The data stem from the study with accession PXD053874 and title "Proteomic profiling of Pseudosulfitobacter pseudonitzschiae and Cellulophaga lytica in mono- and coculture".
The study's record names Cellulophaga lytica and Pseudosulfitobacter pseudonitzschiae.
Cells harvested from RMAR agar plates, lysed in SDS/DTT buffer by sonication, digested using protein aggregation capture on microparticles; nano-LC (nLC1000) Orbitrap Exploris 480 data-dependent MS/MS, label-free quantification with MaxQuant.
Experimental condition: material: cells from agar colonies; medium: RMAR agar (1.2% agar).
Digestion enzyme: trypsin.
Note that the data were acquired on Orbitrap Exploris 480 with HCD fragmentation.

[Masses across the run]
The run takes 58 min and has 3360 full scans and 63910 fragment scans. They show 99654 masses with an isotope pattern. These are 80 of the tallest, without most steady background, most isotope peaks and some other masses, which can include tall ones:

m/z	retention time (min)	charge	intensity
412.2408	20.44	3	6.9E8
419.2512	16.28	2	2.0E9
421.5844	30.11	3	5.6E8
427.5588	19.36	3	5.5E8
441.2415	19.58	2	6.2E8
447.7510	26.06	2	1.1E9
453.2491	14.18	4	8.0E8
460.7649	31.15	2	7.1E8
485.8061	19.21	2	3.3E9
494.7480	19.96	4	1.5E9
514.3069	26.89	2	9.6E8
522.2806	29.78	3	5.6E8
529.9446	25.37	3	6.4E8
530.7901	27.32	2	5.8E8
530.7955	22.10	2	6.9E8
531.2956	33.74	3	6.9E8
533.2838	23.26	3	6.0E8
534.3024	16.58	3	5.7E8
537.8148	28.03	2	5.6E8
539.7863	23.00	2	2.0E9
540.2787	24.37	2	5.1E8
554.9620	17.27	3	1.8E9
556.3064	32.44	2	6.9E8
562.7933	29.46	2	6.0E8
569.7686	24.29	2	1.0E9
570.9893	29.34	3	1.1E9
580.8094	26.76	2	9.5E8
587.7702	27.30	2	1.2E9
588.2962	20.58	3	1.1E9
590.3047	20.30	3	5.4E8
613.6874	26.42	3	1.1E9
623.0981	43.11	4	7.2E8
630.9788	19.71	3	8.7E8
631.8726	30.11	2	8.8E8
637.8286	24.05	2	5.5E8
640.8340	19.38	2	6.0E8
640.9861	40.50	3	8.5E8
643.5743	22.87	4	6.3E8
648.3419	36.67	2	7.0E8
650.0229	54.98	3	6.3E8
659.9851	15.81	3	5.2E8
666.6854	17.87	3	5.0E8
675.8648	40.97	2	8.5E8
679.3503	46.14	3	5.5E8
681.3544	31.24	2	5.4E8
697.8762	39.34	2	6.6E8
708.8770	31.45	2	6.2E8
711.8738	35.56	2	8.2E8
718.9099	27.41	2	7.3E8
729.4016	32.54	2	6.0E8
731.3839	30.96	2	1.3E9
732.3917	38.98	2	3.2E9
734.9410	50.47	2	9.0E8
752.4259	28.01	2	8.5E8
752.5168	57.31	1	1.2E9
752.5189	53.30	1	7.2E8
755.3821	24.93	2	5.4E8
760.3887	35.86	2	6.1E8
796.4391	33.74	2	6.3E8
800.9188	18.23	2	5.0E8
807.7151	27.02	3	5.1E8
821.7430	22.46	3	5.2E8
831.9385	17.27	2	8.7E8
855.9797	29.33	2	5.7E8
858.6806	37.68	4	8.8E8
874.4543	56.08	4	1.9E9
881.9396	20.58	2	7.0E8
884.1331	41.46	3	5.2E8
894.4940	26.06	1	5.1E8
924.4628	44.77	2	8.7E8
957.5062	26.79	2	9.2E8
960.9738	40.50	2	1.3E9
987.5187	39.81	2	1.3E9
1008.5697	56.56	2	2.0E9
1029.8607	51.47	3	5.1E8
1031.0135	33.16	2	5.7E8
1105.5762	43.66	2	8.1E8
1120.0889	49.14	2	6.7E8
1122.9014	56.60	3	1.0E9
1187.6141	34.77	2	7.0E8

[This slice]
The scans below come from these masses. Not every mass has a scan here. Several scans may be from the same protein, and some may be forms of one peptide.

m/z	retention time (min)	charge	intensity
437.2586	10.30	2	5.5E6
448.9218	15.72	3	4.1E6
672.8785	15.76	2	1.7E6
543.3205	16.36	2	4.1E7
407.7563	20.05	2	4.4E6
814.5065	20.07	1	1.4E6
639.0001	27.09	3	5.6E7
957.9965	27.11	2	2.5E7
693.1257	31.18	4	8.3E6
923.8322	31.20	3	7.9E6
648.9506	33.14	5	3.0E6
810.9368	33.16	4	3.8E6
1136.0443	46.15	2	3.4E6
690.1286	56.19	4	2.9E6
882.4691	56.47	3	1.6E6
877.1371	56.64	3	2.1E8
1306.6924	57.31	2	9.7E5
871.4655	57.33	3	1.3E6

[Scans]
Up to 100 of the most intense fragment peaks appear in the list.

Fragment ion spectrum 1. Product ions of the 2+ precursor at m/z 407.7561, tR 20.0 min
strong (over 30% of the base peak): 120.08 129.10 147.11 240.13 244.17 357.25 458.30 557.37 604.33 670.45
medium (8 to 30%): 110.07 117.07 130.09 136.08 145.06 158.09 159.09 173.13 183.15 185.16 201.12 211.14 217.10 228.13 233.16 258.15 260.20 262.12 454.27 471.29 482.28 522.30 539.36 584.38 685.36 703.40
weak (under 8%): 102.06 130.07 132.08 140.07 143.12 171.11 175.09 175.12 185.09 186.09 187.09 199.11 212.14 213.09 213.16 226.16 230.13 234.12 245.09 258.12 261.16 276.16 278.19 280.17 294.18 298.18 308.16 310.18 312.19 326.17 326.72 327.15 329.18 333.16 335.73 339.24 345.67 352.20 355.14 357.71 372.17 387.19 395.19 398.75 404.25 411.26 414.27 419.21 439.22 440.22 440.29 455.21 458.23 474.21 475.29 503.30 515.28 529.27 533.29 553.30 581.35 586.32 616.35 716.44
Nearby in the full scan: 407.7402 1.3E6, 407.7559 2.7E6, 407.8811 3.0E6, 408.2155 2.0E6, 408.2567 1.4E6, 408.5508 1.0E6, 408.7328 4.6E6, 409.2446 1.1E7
Top candidate: GSIVTPLK (99%)
From: Magnesium chelatase subunit Chll (Celly_2532, F0RIK5)
Marked peaks:
a2	117.07
y1-18	129.10
y1-17	130.09
b2	145.06
y1	147.11
b3-18	240.13
y2	260.20
internal VTP-18	280.17
internal TPL-18	294.18
internal VTP	298.18
internal TPL	312.19
y6-18^2+	326.72
y6^2+	335.73
y3-18	339.24
y3	357.25
precursor-18^2+	398.75
internal IVTP	411.26
y4-18	440.29
y4	458.30
y5-18	539.36
y5	557.37
y6	670.45
Probably co-isolated: FNAWVAEKEK [z=3] - b2 262.12, y2 276.16, b3 333.16, y3 404.25, y4 533.29, y5 604.33, y6 703.40

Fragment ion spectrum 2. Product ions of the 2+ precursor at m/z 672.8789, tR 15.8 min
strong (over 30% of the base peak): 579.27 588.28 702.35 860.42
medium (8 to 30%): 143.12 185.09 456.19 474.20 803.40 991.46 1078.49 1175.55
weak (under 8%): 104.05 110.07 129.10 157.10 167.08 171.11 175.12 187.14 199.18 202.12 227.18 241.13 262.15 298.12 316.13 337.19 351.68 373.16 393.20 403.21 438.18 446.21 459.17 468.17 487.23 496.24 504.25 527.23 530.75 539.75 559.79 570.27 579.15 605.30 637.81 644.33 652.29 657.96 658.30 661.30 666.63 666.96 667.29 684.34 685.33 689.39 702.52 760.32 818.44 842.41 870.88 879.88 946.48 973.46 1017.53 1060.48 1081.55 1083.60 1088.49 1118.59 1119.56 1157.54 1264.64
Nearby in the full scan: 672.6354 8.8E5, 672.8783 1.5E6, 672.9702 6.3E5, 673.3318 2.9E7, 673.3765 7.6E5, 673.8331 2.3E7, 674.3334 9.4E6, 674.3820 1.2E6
Top candidate: IITAQEAKLDSR (90%)
From: Magnesium chelatase subunit Chll (Celly_2532, F0RIK5)
Marked peaks:
y1	175.12
a2	199.18
b2	227.18
y2	262.15
y10^2+	559.79
y6	689.39
y7	818.44
y9	1017.53
b10	1083.60
y10	1118.59
Probably co-isolated: AVPSMGTPTTGGNR [z=2] - b2 171.11, y4 403.21, y5 504.25, y6 605.30, y7 702.35, y8 803.40, b9 842.41, y9 860.42, y10 991.46, y11 1078.49, y12 1175.55

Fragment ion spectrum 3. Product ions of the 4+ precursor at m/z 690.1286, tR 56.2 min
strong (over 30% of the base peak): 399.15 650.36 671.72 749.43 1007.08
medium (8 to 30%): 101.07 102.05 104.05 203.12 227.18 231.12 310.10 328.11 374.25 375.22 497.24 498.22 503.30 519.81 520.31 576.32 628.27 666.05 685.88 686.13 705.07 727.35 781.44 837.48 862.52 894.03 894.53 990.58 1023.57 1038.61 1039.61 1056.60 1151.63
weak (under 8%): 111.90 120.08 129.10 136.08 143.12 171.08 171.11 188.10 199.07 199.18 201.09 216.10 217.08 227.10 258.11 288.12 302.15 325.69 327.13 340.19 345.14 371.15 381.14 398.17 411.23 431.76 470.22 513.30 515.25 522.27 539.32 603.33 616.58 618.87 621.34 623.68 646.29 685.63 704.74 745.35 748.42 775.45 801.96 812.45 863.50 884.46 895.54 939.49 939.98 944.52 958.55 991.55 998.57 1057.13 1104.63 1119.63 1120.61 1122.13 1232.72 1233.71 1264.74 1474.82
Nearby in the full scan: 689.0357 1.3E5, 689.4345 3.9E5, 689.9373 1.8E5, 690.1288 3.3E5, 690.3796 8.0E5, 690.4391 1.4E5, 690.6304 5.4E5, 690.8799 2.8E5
Top candidate: QSEAVMVPELAKELLEQIVFEARK (99%)
From: Magnesium chelatase subunit Chll (Celly_2532, F0RIK5)
Marked peaks:
a1	101.07
imm E	102.05
imm M	104.05
imm F	120.08
y1-18	129.10
internal AV-28	143.12
internal AV	171.11
a2	188.10
b2-17	199.07
internal LL-28	199.18
internal EA	201.09
internal VM-28	203.12
b2	216.10
internal SE	217.08
internal PE	227.10
internal LL	227.18
internal VM	231.12
internal EQ	258.11
internal SEA	288.12
internal AVM	302.15
y5^2+	325.69
b3-18	327.13
b3-17	328.11
internal PEL	340.19
b3	345.14
y3	374.25
y6^2+	375.22
b4-18	398.17
b4-17	399.15
internal PELA	411.23
y7^2+	431.76
b5-18	497.24
b5-17	498.22
y4	503.30
b5	515.25
internal PELAK	539.32
b6-18	628.27
b6	646.29
y5	650.36
y17^3+	671.72
precursor-18^4+	685.63
precursor-17^4+	685.88
precursor-17^4+ isotope	686.13
y18^3+	704.74
y18^3+ isotope	705.07
b7-18	727.35
b7	745.35
y19^3+	748.42
y6	749.43
y20^3+	781.44
y13^2+	801.96
y14^2+	837.48
y7	862.52
b16^2+	884.46
y15^2+	894.03
y15^2+ isotope	894.53
b17-18^2+	939.49
b17-17^2+	939.98
y16^2+	958.55
y8	990.58
y17-17^2+	998.57
y17^2+	1007.08
y18^2+	1056.60
y9	1119.63
y19^2+	1122.13
y10	1232.72
y12	1474.82

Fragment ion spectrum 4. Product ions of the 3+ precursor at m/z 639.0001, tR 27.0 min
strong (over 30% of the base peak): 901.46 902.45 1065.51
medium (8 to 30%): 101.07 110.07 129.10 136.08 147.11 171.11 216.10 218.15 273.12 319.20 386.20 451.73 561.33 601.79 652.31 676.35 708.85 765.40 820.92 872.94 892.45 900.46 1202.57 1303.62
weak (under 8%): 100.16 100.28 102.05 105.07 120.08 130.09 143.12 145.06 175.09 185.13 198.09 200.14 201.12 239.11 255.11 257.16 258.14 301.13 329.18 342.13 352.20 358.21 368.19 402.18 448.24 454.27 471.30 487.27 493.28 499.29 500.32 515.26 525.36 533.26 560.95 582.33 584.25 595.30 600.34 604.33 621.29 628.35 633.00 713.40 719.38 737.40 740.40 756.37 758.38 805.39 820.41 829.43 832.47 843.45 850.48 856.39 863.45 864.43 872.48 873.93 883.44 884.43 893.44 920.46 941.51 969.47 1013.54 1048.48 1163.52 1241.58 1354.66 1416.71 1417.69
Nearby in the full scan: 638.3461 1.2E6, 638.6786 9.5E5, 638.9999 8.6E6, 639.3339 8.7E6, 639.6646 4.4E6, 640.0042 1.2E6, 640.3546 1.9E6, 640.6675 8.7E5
Top candidate: IGSQILTHYPEDIETAK (99%)
From: Magnesium chelatase subunit Chll (Celly_2532, F0RIK5)
Marked peaks:
imm Q	101.07
imm E	102.05
imm H	110.07
y1-18	129.10
y1-17	130.09
imm Y	136.08
a2	143.12
internal GS	145.06
y1	147.11
b2	171.11
internal SQ-18	198.09
y2-18	200.14
y2-17	201.12
internal SQ	216.10
y2	218.15
internal TH	239.11
internal GSQ-18	255.11
b3	258.14
internal GSQ	273.12
internal HY	301.13
y3	319.20
internal SQI	329.18
internal PED	342.13
internal LTH	352.20
a4	358.21
b4-18	368.19
b4	386.20
internal THY	402.18
y4	448.24
y8^2+	451.73
b5	499.29
internal LTHY	515.26
y9^2+	533.26
y5	561.33
y10^2+	601.79
precursor-18^3+	633.00
y11^2+	652.31
y6	676.35
y12^2+	708.85
y13^2+	765.40
y7	805.39
y14-18^2+	820.41
y14-17^2+	820.92
y14^2+	829.43
b8-18	832.47
b8	850.48
y15-17^2+	864.43
y15^2+	872.94
y8-18	884.43
y16-18^2+	892.45
y16^2+	901.46
y8	902.45
b9	1013.54
y9-17	1048.48
y9	1065.51
y10	1202.57
y11	1303.62
b12	1354.66
y12	1416.71

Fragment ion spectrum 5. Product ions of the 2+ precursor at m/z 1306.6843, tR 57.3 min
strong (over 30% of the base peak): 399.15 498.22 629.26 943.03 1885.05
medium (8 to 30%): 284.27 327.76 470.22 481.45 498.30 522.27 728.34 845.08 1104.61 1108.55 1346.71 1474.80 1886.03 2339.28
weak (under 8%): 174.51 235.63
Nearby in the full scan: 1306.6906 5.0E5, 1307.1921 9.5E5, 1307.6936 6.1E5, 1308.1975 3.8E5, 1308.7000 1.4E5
Top candidate: (-17.03)-QSEAVMVPELAKELLEQIVFEAR (90%)
From: Magnesium chelatase subunit Chll (Celly_2532, F0RIK5)
Marked peaks:
b4	399.15
a5	470.22
b5	498.22
y4	522.27
b6	629.26
b7	728.34
y16^2+	943.03
y9	1104.61
y11	1346.71
y16	1885.05

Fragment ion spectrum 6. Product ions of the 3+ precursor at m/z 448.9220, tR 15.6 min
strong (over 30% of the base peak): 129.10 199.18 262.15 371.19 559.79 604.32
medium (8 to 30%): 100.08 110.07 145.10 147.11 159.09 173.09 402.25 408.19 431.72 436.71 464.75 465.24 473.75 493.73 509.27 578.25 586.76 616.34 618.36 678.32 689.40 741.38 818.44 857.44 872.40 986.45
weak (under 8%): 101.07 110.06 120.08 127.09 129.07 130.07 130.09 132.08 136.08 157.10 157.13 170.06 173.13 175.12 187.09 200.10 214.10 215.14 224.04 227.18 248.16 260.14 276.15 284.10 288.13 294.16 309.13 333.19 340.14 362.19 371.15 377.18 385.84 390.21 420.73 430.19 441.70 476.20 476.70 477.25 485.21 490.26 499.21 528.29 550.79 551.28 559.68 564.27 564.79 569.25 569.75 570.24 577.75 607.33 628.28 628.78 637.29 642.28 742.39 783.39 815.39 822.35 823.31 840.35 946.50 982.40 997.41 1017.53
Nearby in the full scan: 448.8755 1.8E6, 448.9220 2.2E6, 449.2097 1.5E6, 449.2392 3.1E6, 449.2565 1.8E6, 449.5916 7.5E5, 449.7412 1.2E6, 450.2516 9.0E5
Same neutral mass as scan 2, in a different charge state and at about the same time. Recurring here: that scan's b2, y1, y2, y6, y7, y9 and y10^2+.
Top candidate: IITAQEAKLDSR (99%)
From: Magnesium chelatase subunit Chll (Celly_2532, F0RIK5)
Marked peaks:
imm Q	101.07
y1	175.12
a2	199.18
b2	227.18
y2	262.15
y3	377.18
internal TAQE	430.19
y8-18^2+	464.75
y8-17^2+	465.24
y8^2+	473.75
y4	490.26
y9^2+	509.27
y10-18^2+	550.79
y10-17^2+	551.28
y10^2+	559.79
y11-18^2+	607.33
y11^2+	616.34
y5	618.36
y6	689.40
y7	818.44
y8	946.50
y9	1017.53
Probably co-isolated: ATWNGHNSSGWK [z=3] - y1 147.11, b2 173.09, y2 333.19, y3 390.21, y4 477.25, y6 678.32, y8 872.40, y9 986.45

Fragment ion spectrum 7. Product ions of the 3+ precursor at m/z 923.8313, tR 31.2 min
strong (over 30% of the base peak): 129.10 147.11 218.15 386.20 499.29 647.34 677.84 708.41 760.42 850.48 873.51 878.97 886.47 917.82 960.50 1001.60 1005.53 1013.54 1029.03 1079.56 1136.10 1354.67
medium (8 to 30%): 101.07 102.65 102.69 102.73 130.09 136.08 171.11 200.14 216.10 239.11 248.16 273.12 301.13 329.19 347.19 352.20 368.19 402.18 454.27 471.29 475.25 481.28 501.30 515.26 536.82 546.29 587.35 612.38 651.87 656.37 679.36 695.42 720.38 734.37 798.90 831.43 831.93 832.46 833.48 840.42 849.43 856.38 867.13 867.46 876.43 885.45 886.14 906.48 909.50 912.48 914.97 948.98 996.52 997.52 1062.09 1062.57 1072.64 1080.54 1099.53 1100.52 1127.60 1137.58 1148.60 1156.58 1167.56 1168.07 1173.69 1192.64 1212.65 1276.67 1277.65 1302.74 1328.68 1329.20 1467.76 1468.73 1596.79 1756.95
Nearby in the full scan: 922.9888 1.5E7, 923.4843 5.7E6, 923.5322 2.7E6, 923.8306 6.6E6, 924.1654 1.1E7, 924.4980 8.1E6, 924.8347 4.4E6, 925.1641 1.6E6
Relative to scan 4, this peptide measures about 854.49 Da heavier. The peaks in common include scan 4's b2, b4, b5, b8, b9, b12, y1 and y2. Moved by the same mass, divided by the ion's charge: that scan's y3 to 1173.69 (y11 here), y4 to 1302.74 (y12 here), y8 to 1756.95 (y16 here), y8^2+ to 878.97 (y16^2+ here), y9^2+ to 960.50 (y17^2+ here).
Top candidate: IGSQILTHYPEDIETAKIITAQEAK (99%)
From: Magnesium chelatase subunit Chll (Celly_2532, F0RIK5)
Marked peaks:
imm Q	101.07
y1-18	129.10
y1-17	130.09
imm Y	136.08
y1	147.11
b2	171.11
y2-18	200.14
internal SQ	216.10
y2	218.15
internal TH	239.11
internal GSQ	273.12
internal HY	301.13
y3-18	329.19
y3	347.19
internal LTH	352.20
b4-18	368.19
b4	386.20
internal THY	402.18
a5	471.29
y4	475.25
b5-18	481.28
b5	499.29
y9^2+	501.30
internal LTHY	515.26
y10^2+	536.82
y5	546.29
y11^2+	587.35
b6	612.38
y6	647.34
y12^2+	651.87
b12^2+	677.84
b7-18	695.42
y13^2+	708.41
b13^2+	734.37
y7	760.42
b14^2+	798.90
b15-18^2+	840.42
b15^2+	849.43
b8	850.48
y23^3+	867.13
y23^3+ isotope	867.46
y8	873.51
b16-17^2+	876.43
y16^2+	878.97
y24^3+	886.14
y24^3+ isotope	886.47
precursor-18^3+	917.82
y17^2+	960.50
b9-17	996.52
b9-17 isotope	997.52
y9	1001.60
b18^2+	1005.53
b9	1013.54
y18^2+	1029.03
b19^2+	1062.09
y10	1072.64
y19^2+	1079.56
y20^2+	1136.10
y11	1173.69
y21^2+	1192.64
b23^2+	1276.67
y12	1302.74
b12	1354.67
b13	1467.76
b14	1596.79
y16	1756.95

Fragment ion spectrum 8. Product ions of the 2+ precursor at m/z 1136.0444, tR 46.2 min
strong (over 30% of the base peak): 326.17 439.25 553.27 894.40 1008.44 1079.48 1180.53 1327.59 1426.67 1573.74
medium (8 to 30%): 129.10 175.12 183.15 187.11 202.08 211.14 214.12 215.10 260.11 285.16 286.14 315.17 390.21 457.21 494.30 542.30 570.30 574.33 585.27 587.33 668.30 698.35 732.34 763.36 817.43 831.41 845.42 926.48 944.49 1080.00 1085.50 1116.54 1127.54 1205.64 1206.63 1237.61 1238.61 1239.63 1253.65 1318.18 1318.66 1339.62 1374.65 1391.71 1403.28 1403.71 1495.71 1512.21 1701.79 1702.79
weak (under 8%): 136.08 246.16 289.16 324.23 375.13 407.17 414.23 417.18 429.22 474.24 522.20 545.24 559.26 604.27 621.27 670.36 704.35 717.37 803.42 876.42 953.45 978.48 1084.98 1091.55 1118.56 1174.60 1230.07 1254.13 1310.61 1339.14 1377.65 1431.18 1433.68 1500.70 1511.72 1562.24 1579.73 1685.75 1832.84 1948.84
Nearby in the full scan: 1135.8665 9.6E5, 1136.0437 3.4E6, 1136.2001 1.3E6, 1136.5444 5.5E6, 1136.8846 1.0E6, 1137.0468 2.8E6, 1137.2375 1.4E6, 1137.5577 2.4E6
Top candidate: LPLDMQFVFTANPEDYTNR (99%)
From: Magnesium chelatase subunit Chll (Celly_2532, F0RIK5)
Marked peaks:
imm Y	136.08
y1	175.12
a2	183.15
b2	211.14
internal MQ	260.11
y2	289.16
b3	324.23
internal PLD	326.17
internal DMQ	375.13
y3	390.21
internal MQF	407.17
b4	439.25
internal PLDM	457.21
internal DMQF	522.20
y4	553.27
b5	570.30
internal PLDMQ	585.27
y5	668.30
a6	670.36
b6	698.35
internal PLDMQF	732.34
a7	817.43
b7	845.42
y7	894.40
b8-18	926.48
b8	944.49
y8	1008.44
y9	1079.48
precursor-17^2+	1127.54
b10-18	1174.60
y10	1180.53
y11	1327.59
y12	1426.67
y13	1573.74
y14	1701.79
y14 isotope	1702.79
y15	1832.84

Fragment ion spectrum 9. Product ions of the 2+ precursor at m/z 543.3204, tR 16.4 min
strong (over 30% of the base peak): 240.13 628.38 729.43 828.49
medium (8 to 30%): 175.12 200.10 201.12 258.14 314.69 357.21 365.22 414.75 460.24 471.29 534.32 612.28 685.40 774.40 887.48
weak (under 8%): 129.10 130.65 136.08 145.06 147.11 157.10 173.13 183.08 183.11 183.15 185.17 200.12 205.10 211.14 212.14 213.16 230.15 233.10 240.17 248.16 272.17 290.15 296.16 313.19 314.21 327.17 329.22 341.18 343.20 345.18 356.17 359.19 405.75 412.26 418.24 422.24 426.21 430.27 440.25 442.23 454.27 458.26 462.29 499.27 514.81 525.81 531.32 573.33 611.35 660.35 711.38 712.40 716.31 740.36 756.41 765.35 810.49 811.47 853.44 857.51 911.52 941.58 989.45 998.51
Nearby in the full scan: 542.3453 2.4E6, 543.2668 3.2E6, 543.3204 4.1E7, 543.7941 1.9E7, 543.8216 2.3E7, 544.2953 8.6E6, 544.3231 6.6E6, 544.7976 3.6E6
Against scan 1, this peptide measures about 271.13 Da heavier. The peaks in common include that scan's b2. Shifted by that mass: scan 1's y1 to 418.24 (y3 here), y2 to 531.32 (y4 here), y3 to 628.38 (y5 here), y4 to 729.43 (y6 here), y5 to 828.49 (y7 here).
Top candidate: GSIVTPLKDR (99%)
From: Magnesium chelatase subunit Chll (Celly_2532, F0RIK5)
Marked peaks:
b2	145.06
internal SI-28	173.13
y1	175.12
internal SI-18	183.11
internal PL-28	183.15
internal IV-28	185.17
internal SI	201.12
internal PL	211.14
internal IV	213.16
a3	230.15
b3-18	240.13
b3	258.14
y2	290.15
internal IVT	314.21
y5^2+	314.69
a4	329.22
b4	357.21
y6^2+	365.22
y7-18^2+	405.75
y7^2+	414.75
y3	418.24
a5	430.27
b5-18	440.25
internal PLKD	454.27
b5	458.26
y8-18^2+	462.29
y8^2+	471.29
y9^2+	514.81
y4	531.32
precursor-18^2+	534.32
y5-17	611.35
y5	628.38
y6-17	712.40
y6	729.43
y7-18	810.49
y7-17	811.47
y7	828.49
b9	911.52
y8	941.58
Probably co-isolated: AQINSLPDTK [z=2] - y1 147.11, b2 200.10, y2 248.16, b3 313.19, y4 460.24, y5 573.33, y6 660.35, y7 774.40, y8 887.48

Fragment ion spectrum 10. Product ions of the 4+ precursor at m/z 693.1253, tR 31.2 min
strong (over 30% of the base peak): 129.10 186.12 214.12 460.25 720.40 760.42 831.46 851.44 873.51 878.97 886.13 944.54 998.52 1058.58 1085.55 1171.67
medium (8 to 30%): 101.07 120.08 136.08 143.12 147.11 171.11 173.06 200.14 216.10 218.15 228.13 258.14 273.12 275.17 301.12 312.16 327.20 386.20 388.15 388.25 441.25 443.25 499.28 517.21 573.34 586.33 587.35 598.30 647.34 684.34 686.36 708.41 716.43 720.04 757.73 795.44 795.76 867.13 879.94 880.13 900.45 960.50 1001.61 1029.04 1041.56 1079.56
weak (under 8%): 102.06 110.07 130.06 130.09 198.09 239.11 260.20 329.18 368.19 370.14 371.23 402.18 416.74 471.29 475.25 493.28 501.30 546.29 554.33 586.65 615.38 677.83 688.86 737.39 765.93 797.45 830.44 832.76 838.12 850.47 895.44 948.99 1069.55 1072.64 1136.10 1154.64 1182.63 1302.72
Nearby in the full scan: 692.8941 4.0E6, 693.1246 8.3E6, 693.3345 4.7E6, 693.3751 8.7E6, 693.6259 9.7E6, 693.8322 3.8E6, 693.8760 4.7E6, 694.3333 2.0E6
The same neutral mass as scan 7, in a different charge state and at about the same time. The peaks in common include that scan's y13^2+, y16^2+, y17^2+, y18^2+, y19^2+, y20^2+, y23^3+ and y24^3+.
Top candidate: IGSQILTHYPEDIETAKIITAQEAK (99%)
From: Magnesium chelatase subunit Chll (Celly_2532, F0RIK5)
Marked peaks:
imm Q	101.07
imm E	102.06
imm H	110.07
y1-18	129.10
y1-17	130.09
imm Y	136.08
a2	143.12
y1	147.11
b2	171.11
internal SQ-18	198.09
y2-18	200.14
internal SQ	216.10
y2	218.15
internal TH	239.11
b3	258.14
internal GSQ	273.12
y3-18	329.18
b4-18	368.19
b4	386.20
internal THY	402.18
b8-18^2+	416.74
y4	475.25
b5	499.28
y9^2+	501.30
y5	546.29
y11^2+	587.35
y6	647.34
b12^2+	677.83
y18^3+	686.36
precursor-17^4+	688.86
y13^2+	708.41
y19^3+	720.04
y20^3+	757.73
y7	760.42
y14^2+	765.93
y21^3+	795.44
y15^2+	830.44
y22^3+	838.12
b8	850.47
b23^3+	851.44
y23^3+	867.13
y8	873.51
y16^2+	878.97
y24^3+	886.13
b17^2+	948.99
y17^2+	960.50
y9	1001.61
y18^2+	1029.04
y10	1072.64
y19^2+	1079.56
y20^2+	1136.10
y12	1302.72
Probably co-isolated: NVINLDTNIQIK [z=2] - b2 214.12, y2 260.20, b3 327.20, y3 388.25, b4 441.25, b5 554.33, y5 615.38, y6 716.43, y7 831.46, y8 944.54, y9 1058.58, y10 1171.67

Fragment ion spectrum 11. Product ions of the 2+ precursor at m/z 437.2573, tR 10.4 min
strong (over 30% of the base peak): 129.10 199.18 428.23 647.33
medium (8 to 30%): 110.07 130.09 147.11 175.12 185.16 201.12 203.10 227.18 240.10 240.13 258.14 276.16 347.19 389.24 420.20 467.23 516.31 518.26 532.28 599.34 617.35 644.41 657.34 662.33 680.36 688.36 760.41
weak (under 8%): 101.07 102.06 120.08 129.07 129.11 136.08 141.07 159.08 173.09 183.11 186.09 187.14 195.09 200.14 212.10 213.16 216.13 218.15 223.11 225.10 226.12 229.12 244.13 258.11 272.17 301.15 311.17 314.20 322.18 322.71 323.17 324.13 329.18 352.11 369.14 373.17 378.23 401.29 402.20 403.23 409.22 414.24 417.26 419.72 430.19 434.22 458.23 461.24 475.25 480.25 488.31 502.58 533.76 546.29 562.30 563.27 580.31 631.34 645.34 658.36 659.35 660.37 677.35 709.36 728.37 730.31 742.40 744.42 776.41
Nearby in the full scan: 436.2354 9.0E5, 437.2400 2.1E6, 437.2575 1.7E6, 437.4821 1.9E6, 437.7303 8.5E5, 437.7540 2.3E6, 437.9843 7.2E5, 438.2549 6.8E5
Compared with scan 2, the neutral mass is about 471.24 Da lighter. Shared peaks include scan 2's b2. Moved by the same mass: that scan's y6 to 218.15 (y2 here), y7 to 347.19 (y3 here), y9 to 546.29 (y5 here).
Top candidate: IITAQEAK (99%)
From: Magnesium chelatase subunit Chll (Celly_2532, F0RIK5)
Marked peaks:
imm Q	101.07
imm E	102.06
y1-18	129.10
y1-17	130.09
y1	147.11
a2	199.18
y2-18	200.14
y2-17	201.12
y2	218.15
b2	227.18
internal TAQ	301.15
y3-18	329.18
y3	347.19
internal ITAQ	414.24
y4-17	458.23
y4	475.25
y5	546.29

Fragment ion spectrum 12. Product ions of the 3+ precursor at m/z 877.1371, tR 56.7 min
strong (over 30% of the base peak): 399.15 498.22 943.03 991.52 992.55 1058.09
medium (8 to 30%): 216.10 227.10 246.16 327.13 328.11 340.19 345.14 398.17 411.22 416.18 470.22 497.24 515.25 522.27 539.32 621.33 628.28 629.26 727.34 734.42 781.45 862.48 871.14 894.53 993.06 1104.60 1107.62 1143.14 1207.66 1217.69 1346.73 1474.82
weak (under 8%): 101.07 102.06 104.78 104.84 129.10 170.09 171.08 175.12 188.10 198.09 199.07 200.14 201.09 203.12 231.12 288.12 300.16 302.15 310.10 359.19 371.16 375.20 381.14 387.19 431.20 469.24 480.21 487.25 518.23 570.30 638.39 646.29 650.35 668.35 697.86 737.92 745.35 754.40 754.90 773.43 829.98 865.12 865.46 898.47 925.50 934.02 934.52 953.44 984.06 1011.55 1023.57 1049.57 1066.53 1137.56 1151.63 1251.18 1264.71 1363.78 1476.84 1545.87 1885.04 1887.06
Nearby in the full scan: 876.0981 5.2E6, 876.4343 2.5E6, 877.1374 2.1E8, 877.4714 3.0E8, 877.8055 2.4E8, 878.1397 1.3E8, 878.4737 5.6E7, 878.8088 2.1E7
Compared with scan 5, the neutral mass is about 17.04 Da heavier. Recurring here: that scan's y4, y9, y11, y16 and y16^2+. Moved by the same mass: that scan's b4 to 416.18, b5 to 515.25, b6 to 646.29.
Top candidate: QSEAVMVPELAKELLEQIVFEAR (99%)
From: Magnesium chelatase subunit Chll (Celly_2532, F0RIK5)
Marked peaks:
a1	101.07
imm E	102.06
y1	175.12
y3^2+	188.10
b2-18	198.09
b2-17	199.07
internal AK	200.14
internal EA	201.09
internal VM-28	203.12
b2	216.10
internal PE	227.10
internal VM	231.12
y2	246.16
internal SEA	288.12
internal EAV	300.16
internal AVM	302.15
b3-18	327.13
b3-17	328.11
internal PEL	340.19
b3	345.14
y3	375.20
internal SEAV	387.19
b4-18	398.17
b4-17	399.15
internal PELA	411.22
b4	416.18
internal EAVM	431.20
a5	487.25
b5-18	497.24
b5-17	498.22
b5	515.25
y4	522.27
internal PELAK	539.32
y5	621.33
b6-18	628.28
b6-17	629.26
b6	646.29
b13-18^2+	697.86
b7-18	727.34
y6	734.42
y12^2+	737.92
b7	745.35
b14-18^2+	754.40
b14-18^2+ isotope	754.90
y13^2+	773.43
y14^2+	829.98
y7	862.48
precursor-18^3+	871.14
y16-18^2+	934.02
y16-17^2+	934.52
y16^2+	943.03
b9-18	953.44
y17-17^2+	984.06
y8	991.52
y18-17^2+	1049.57
y18^2+	1058.09
b10-18	1066.53
y9	1104.60
y19^2+	1107.62
b11-18	1137.56
y20^2+	1143.14
y21^2+	1207.66
y10	1217.69
y22^2+	1251.18
y11	1346.73
y12	1474.82
y13	1545.87
y16	1885.04

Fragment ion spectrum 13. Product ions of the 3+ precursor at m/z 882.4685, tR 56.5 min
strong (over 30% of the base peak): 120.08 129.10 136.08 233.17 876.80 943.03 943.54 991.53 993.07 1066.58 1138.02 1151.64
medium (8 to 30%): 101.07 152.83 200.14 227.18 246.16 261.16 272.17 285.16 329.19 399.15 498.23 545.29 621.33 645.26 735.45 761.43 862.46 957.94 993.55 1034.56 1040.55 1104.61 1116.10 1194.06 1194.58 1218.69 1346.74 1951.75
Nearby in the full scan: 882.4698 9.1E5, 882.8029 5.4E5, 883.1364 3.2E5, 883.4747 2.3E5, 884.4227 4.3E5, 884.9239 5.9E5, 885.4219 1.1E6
Relative to scan 12, this peptide measures about 15.99 Da heavier. Recurring here: scan 12's y2, y5, y7, y8, y9, y11 and y16^2+.
Top candidate: QSEAVM(+15.99)VPELAKELLEQIVFEAR (90%)
From: Magnesium chelatase subunit Chll (Celly_2532, F0RIK5)
Marked peaks:
a1	101.07
imm F	120.08
y2	246.16
b4-17	399.15
b5-17	498.23
y5	621.33
b6-17	645.26
y7	862.46
precursor-17^3+	876.80
y16^2+	943.03
y8	991.53
y9	1104.61
y11	1346.74

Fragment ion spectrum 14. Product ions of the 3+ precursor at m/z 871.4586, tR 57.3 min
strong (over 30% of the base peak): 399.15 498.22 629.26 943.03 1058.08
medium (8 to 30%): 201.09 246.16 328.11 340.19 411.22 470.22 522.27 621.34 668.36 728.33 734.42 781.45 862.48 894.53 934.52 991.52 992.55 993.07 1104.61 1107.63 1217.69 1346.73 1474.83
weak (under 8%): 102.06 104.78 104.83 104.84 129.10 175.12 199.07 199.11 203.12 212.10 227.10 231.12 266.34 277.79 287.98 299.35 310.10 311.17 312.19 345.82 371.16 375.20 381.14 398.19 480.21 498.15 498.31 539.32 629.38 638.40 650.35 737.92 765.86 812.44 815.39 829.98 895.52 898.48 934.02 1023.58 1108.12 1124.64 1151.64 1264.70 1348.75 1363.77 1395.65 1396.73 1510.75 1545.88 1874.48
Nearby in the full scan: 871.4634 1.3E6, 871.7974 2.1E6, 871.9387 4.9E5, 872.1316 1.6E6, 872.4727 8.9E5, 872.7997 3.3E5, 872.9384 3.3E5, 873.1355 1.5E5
Same neutral mass as scan 5, in a different charge state and at about the same time. The peaks in common include scan 5's b4, b5, b6, b7, y4, y9, y11 and y16^2+.
Top candidate: (-17.03)-QSEAVMVPELAKELLEQIVFEAR (99%)
From: Magnesium chelatase subunit Chll (Celly_2532, F0RIK5)
Marked peaks:
imm E	102.06
y1	175.12
b2	199.07
internal PE-28	199.11
internal EA	201.09
internal VM-28	203.12
internal PE	227.10
internal VM	231.12
y2	246.16
b3-18	310.10
y5^2+	311.17
b3	328.11
internal PEL	340.19
a4	371.16
y3	375.20
b4-18	381.14
b4	399.15
a5	470.22
b5-18	480.21
b5	498.22
y4	522.27
internal PELAK	539.32
y5	621.34
b6	629.26
internal PELAKE	668.36
b7	728.33
y6	734.42
y12^2+	737.92
y14^2+	829.98
y7	862.48
y16-18^2+	934.02
y16-18^2+ isotope	934.52
y16^2+	943.03
y8	991.52
y18^2+	1058.08
y9	1104.61
y10	1217.69
y11	1346.73
y12	1474.83
y13	1545.88

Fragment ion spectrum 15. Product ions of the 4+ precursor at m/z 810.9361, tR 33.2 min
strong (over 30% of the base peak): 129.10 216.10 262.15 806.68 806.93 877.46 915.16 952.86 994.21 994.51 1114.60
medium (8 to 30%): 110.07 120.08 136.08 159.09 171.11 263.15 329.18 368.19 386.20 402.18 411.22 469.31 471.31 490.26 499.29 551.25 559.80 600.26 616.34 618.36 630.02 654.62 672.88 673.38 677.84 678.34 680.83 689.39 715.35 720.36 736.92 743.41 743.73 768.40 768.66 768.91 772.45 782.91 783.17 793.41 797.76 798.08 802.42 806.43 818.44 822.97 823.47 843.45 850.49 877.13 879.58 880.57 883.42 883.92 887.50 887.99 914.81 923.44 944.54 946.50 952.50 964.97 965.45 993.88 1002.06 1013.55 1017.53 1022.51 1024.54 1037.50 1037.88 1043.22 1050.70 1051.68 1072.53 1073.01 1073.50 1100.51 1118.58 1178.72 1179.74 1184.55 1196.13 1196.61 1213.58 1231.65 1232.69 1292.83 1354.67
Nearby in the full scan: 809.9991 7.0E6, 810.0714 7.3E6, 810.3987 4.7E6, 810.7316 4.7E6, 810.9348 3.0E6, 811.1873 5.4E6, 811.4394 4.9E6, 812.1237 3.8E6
Against scan 10, this peptide measures about 471.24 Da heavier. Recurring here: that scan's b2, b4, b5, b8 and b12^2+. Moved by the same mass: that scan's y1 to 618.36 (y5 here), y2 to 689.39 (y6 here), y4 to 946.50 (y8 here), y5 to 1017.53 (y9 here), y6 to 1118.58 (y10 here).
Top candidate: IGSQILTHYPEDIETAKIITAQEAKLDSR (99%)
From: Magnesium chelatase subunit Chll (Celly_2532, F0RIK5)
Marked peaks:
imm H	110.07
imm Y	136.08
b2	171.11
y2	262.15
internal SQI	329.18
b4-18	368.19
b4	386.20
internal THY	402.18
y4	490.26
b5	499.29
y10^2+	559.80
y11^2+	616.34
y5	618.36
y12^2+	672.88
b12^2+	677.84
b12^2+ isotope	678.34
y6	689.39
y13^2+	736.92
y20^3+	743.41
y14^2+	772.45
y21^3+	797.76
precursor-18^4+	806.43
precursor-17^4+	806.68
precursor-17^4+ isotope	806.93
y7	818.44
y15^2+	822.97
y15^2+ isotope	823.47
y22^3+	843.45
b8	850.49
y23^3+	877.13
y16^2+	887.50
y24^3+	914.81
y8	946.50
y25^3+	952.50
b9	1013.55
y9	1017.53
y28^3+	1043.22
y20^2+	1114.60
y10	1118.58
y21^2+	1196.13
y11	1231.65
b12	1354.67

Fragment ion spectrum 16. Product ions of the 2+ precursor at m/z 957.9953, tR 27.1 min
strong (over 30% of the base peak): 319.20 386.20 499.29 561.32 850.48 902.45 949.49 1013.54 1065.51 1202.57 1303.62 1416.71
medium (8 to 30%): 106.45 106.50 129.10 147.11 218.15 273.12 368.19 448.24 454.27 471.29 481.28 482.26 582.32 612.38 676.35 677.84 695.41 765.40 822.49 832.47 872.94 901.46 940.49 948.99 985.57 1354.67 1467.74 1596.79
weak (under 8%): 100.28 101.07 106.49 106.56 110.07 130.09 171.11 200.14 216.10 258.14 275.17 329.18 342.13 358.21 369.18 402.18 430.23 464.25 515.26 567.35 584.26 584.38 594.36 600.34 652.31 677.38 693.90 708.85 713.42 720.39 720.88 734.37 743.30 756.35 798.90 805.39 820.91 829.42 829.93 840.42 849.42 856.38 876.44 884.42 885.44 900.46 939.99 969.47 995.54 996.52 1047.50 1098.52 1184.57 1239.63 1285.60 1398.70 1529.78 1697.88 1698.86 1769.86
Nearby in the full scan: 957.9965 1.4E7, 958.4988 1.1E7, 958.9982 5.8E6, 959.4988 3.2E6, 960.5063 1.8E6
Same neutral mass as scan 4, at another charge and at about the same time. The peaks in common include scan 4's y11, y11^2+, y12, y12^2+, y13^2+, y14^2+, y15^2+ and y16^2+.
Top candidate: IGSQILTHYPEDIETAK (99%)
From: Magnesium chelatase subunit Chll (Celly_2532, F0RIK5)
Marked peaks:
imm Q	101.07
imm H	110.07
y1-18	129.10
y1-17	130.09
y1	147.11
b2	171.11
y2-18	200.14
internal SQ	216.10
y2	218.15
b3	258.14
internal GSQ	273.12
y3	319.20
internal SQI	329.18
internal PED	342.13
a4	358.21
b4-18	368.19
b4-17	369.18
b4	386.20
internal THY	402.18
y4-18	430.23
y4	448.24
a5	471.29
b5-18	481.28
b5-17	482.26
b5	499.29
internal LTHY	515.26
y5	561.32
internal PEDIE	584.26
a6	584.38
b6-18	594.36
b6	612.38
y11^2+	652.31
y6	676.35
b12^2+	677.84
b7-18	695.41
y12^2+	708.85
b7	713.42
b13^2+	734.37
y13^2+	765.40
b14^2+	798.90
y7	805.39
y14-17^2+	820.91
a8	822.49
y14^2+	829.42
b8-18	832.47
b15-18^2+	840.42
b15^2+	849.42
b8	850.48
y15^2+	872.94
b16-17^2+	876.44
y16^2+	901.46
y8	902.45
precursor-18^2+	948.99
precursor-18^2+ isotope	949.49
b9-18	995.54
b9-17	996.52
b9	1013.54
y9-18	1047.50
y9	1065.51
y10-18	1184.57
y10	1202.57
b11	1239.63
y11-18	1285.60
y11	1303.62
b12	1354.67
y12-18	1398.70
y12	1416.71
b13	1467.74
y13	1529.78
b14	1596.79

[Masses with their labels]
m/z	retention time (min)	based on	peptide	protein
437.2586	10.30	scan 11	IITAQEAK	Magnesium chelatase subunit Chll (F0RIK5)
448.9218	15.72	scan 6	IITAQEAKLDSR	Magnesium chelatase subunit Chll (F0RIK5)
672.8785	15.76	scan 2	IITAQEAKLDSR	Magnesium chelatase subunit Chll (F0RIK5)
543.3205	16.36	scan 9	GSIVTPLKDR	Magnesium chelatase subunit Chll (F0RIK5)
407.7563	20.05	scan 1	GSIVTPLK	Magnesium chelatase subunit Chll (F0RIK5)
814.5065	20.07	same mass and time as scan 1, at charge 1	GSIVTPLK	Magnesium chelatase subunit Chll (F0RIK5)
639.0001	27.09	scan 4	IGSQILTHYPEDIETAK	Magnesium chelatase subunit Chll (F0RIK5)
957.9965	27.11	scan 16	IGSQILTHYPEDIETAK	Magnesium chelatase subunit Chll (F0RIK5)
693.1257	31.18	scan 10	IGSQILTHYPEDIETAKIITAQEAK	Magnesium chelatase subunit Chll (F0RIK5)
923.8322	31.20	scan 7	IGSQILTHYPEDIETAKIITAQEAK	Magnesium chelatase subunit Chll (F0RIK5)
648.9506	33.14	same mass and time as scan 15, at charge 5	IGSQILTHYPEDIETAKIITAQEAKLDSR	Magnesium chelatase subunit Chll (F0RIK5)
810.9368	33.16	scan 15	IGSQILTHYPEDIETAKIITAQEAKLDSR	Magnesium chelatase subunit Chll (F0RIK5)
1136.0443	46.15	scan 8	LPLDMQFVFTANPEDYTNR	Magnesium chelatase subunit Chll (F0RIK5)
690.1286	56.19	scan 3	QSEAVMVPELAKELLEQIVFEARK	Magnesium chelatase subunit Chll (F0RIK5)
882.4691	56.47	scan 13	QSEAVM(+15.99)VPELAKELLEQIVFEAR	Magnesium chelatase subunit Chll (F0RIK5)
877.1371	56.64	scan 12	QSEAVMVPELAKELLEQIVFEAR	Magnesium chelatase subunit Chll (F0RIK5)
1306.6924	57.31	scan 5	(-17.03)-QSEAVMVPELAKELLEQIVFEAR	Magnesium chelatase subunit Chll (F0RIK5)
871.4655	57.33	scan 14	(-17.03)-QSEAVMVPELAKELLEQIVFEAR	Magnesium chelatase subunit Chll (F0RIK5)

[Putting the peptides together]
- Scans 1, 2, 3, 4, 5, 6, 7, 8, 9, 10, 11, 12, 13, 14, 15 and 16: 10 peptides of Magnesium chelatase subunit Chll (Celly_2532, F0RIK5). These scans cover residues 215-296 of its 488 residues.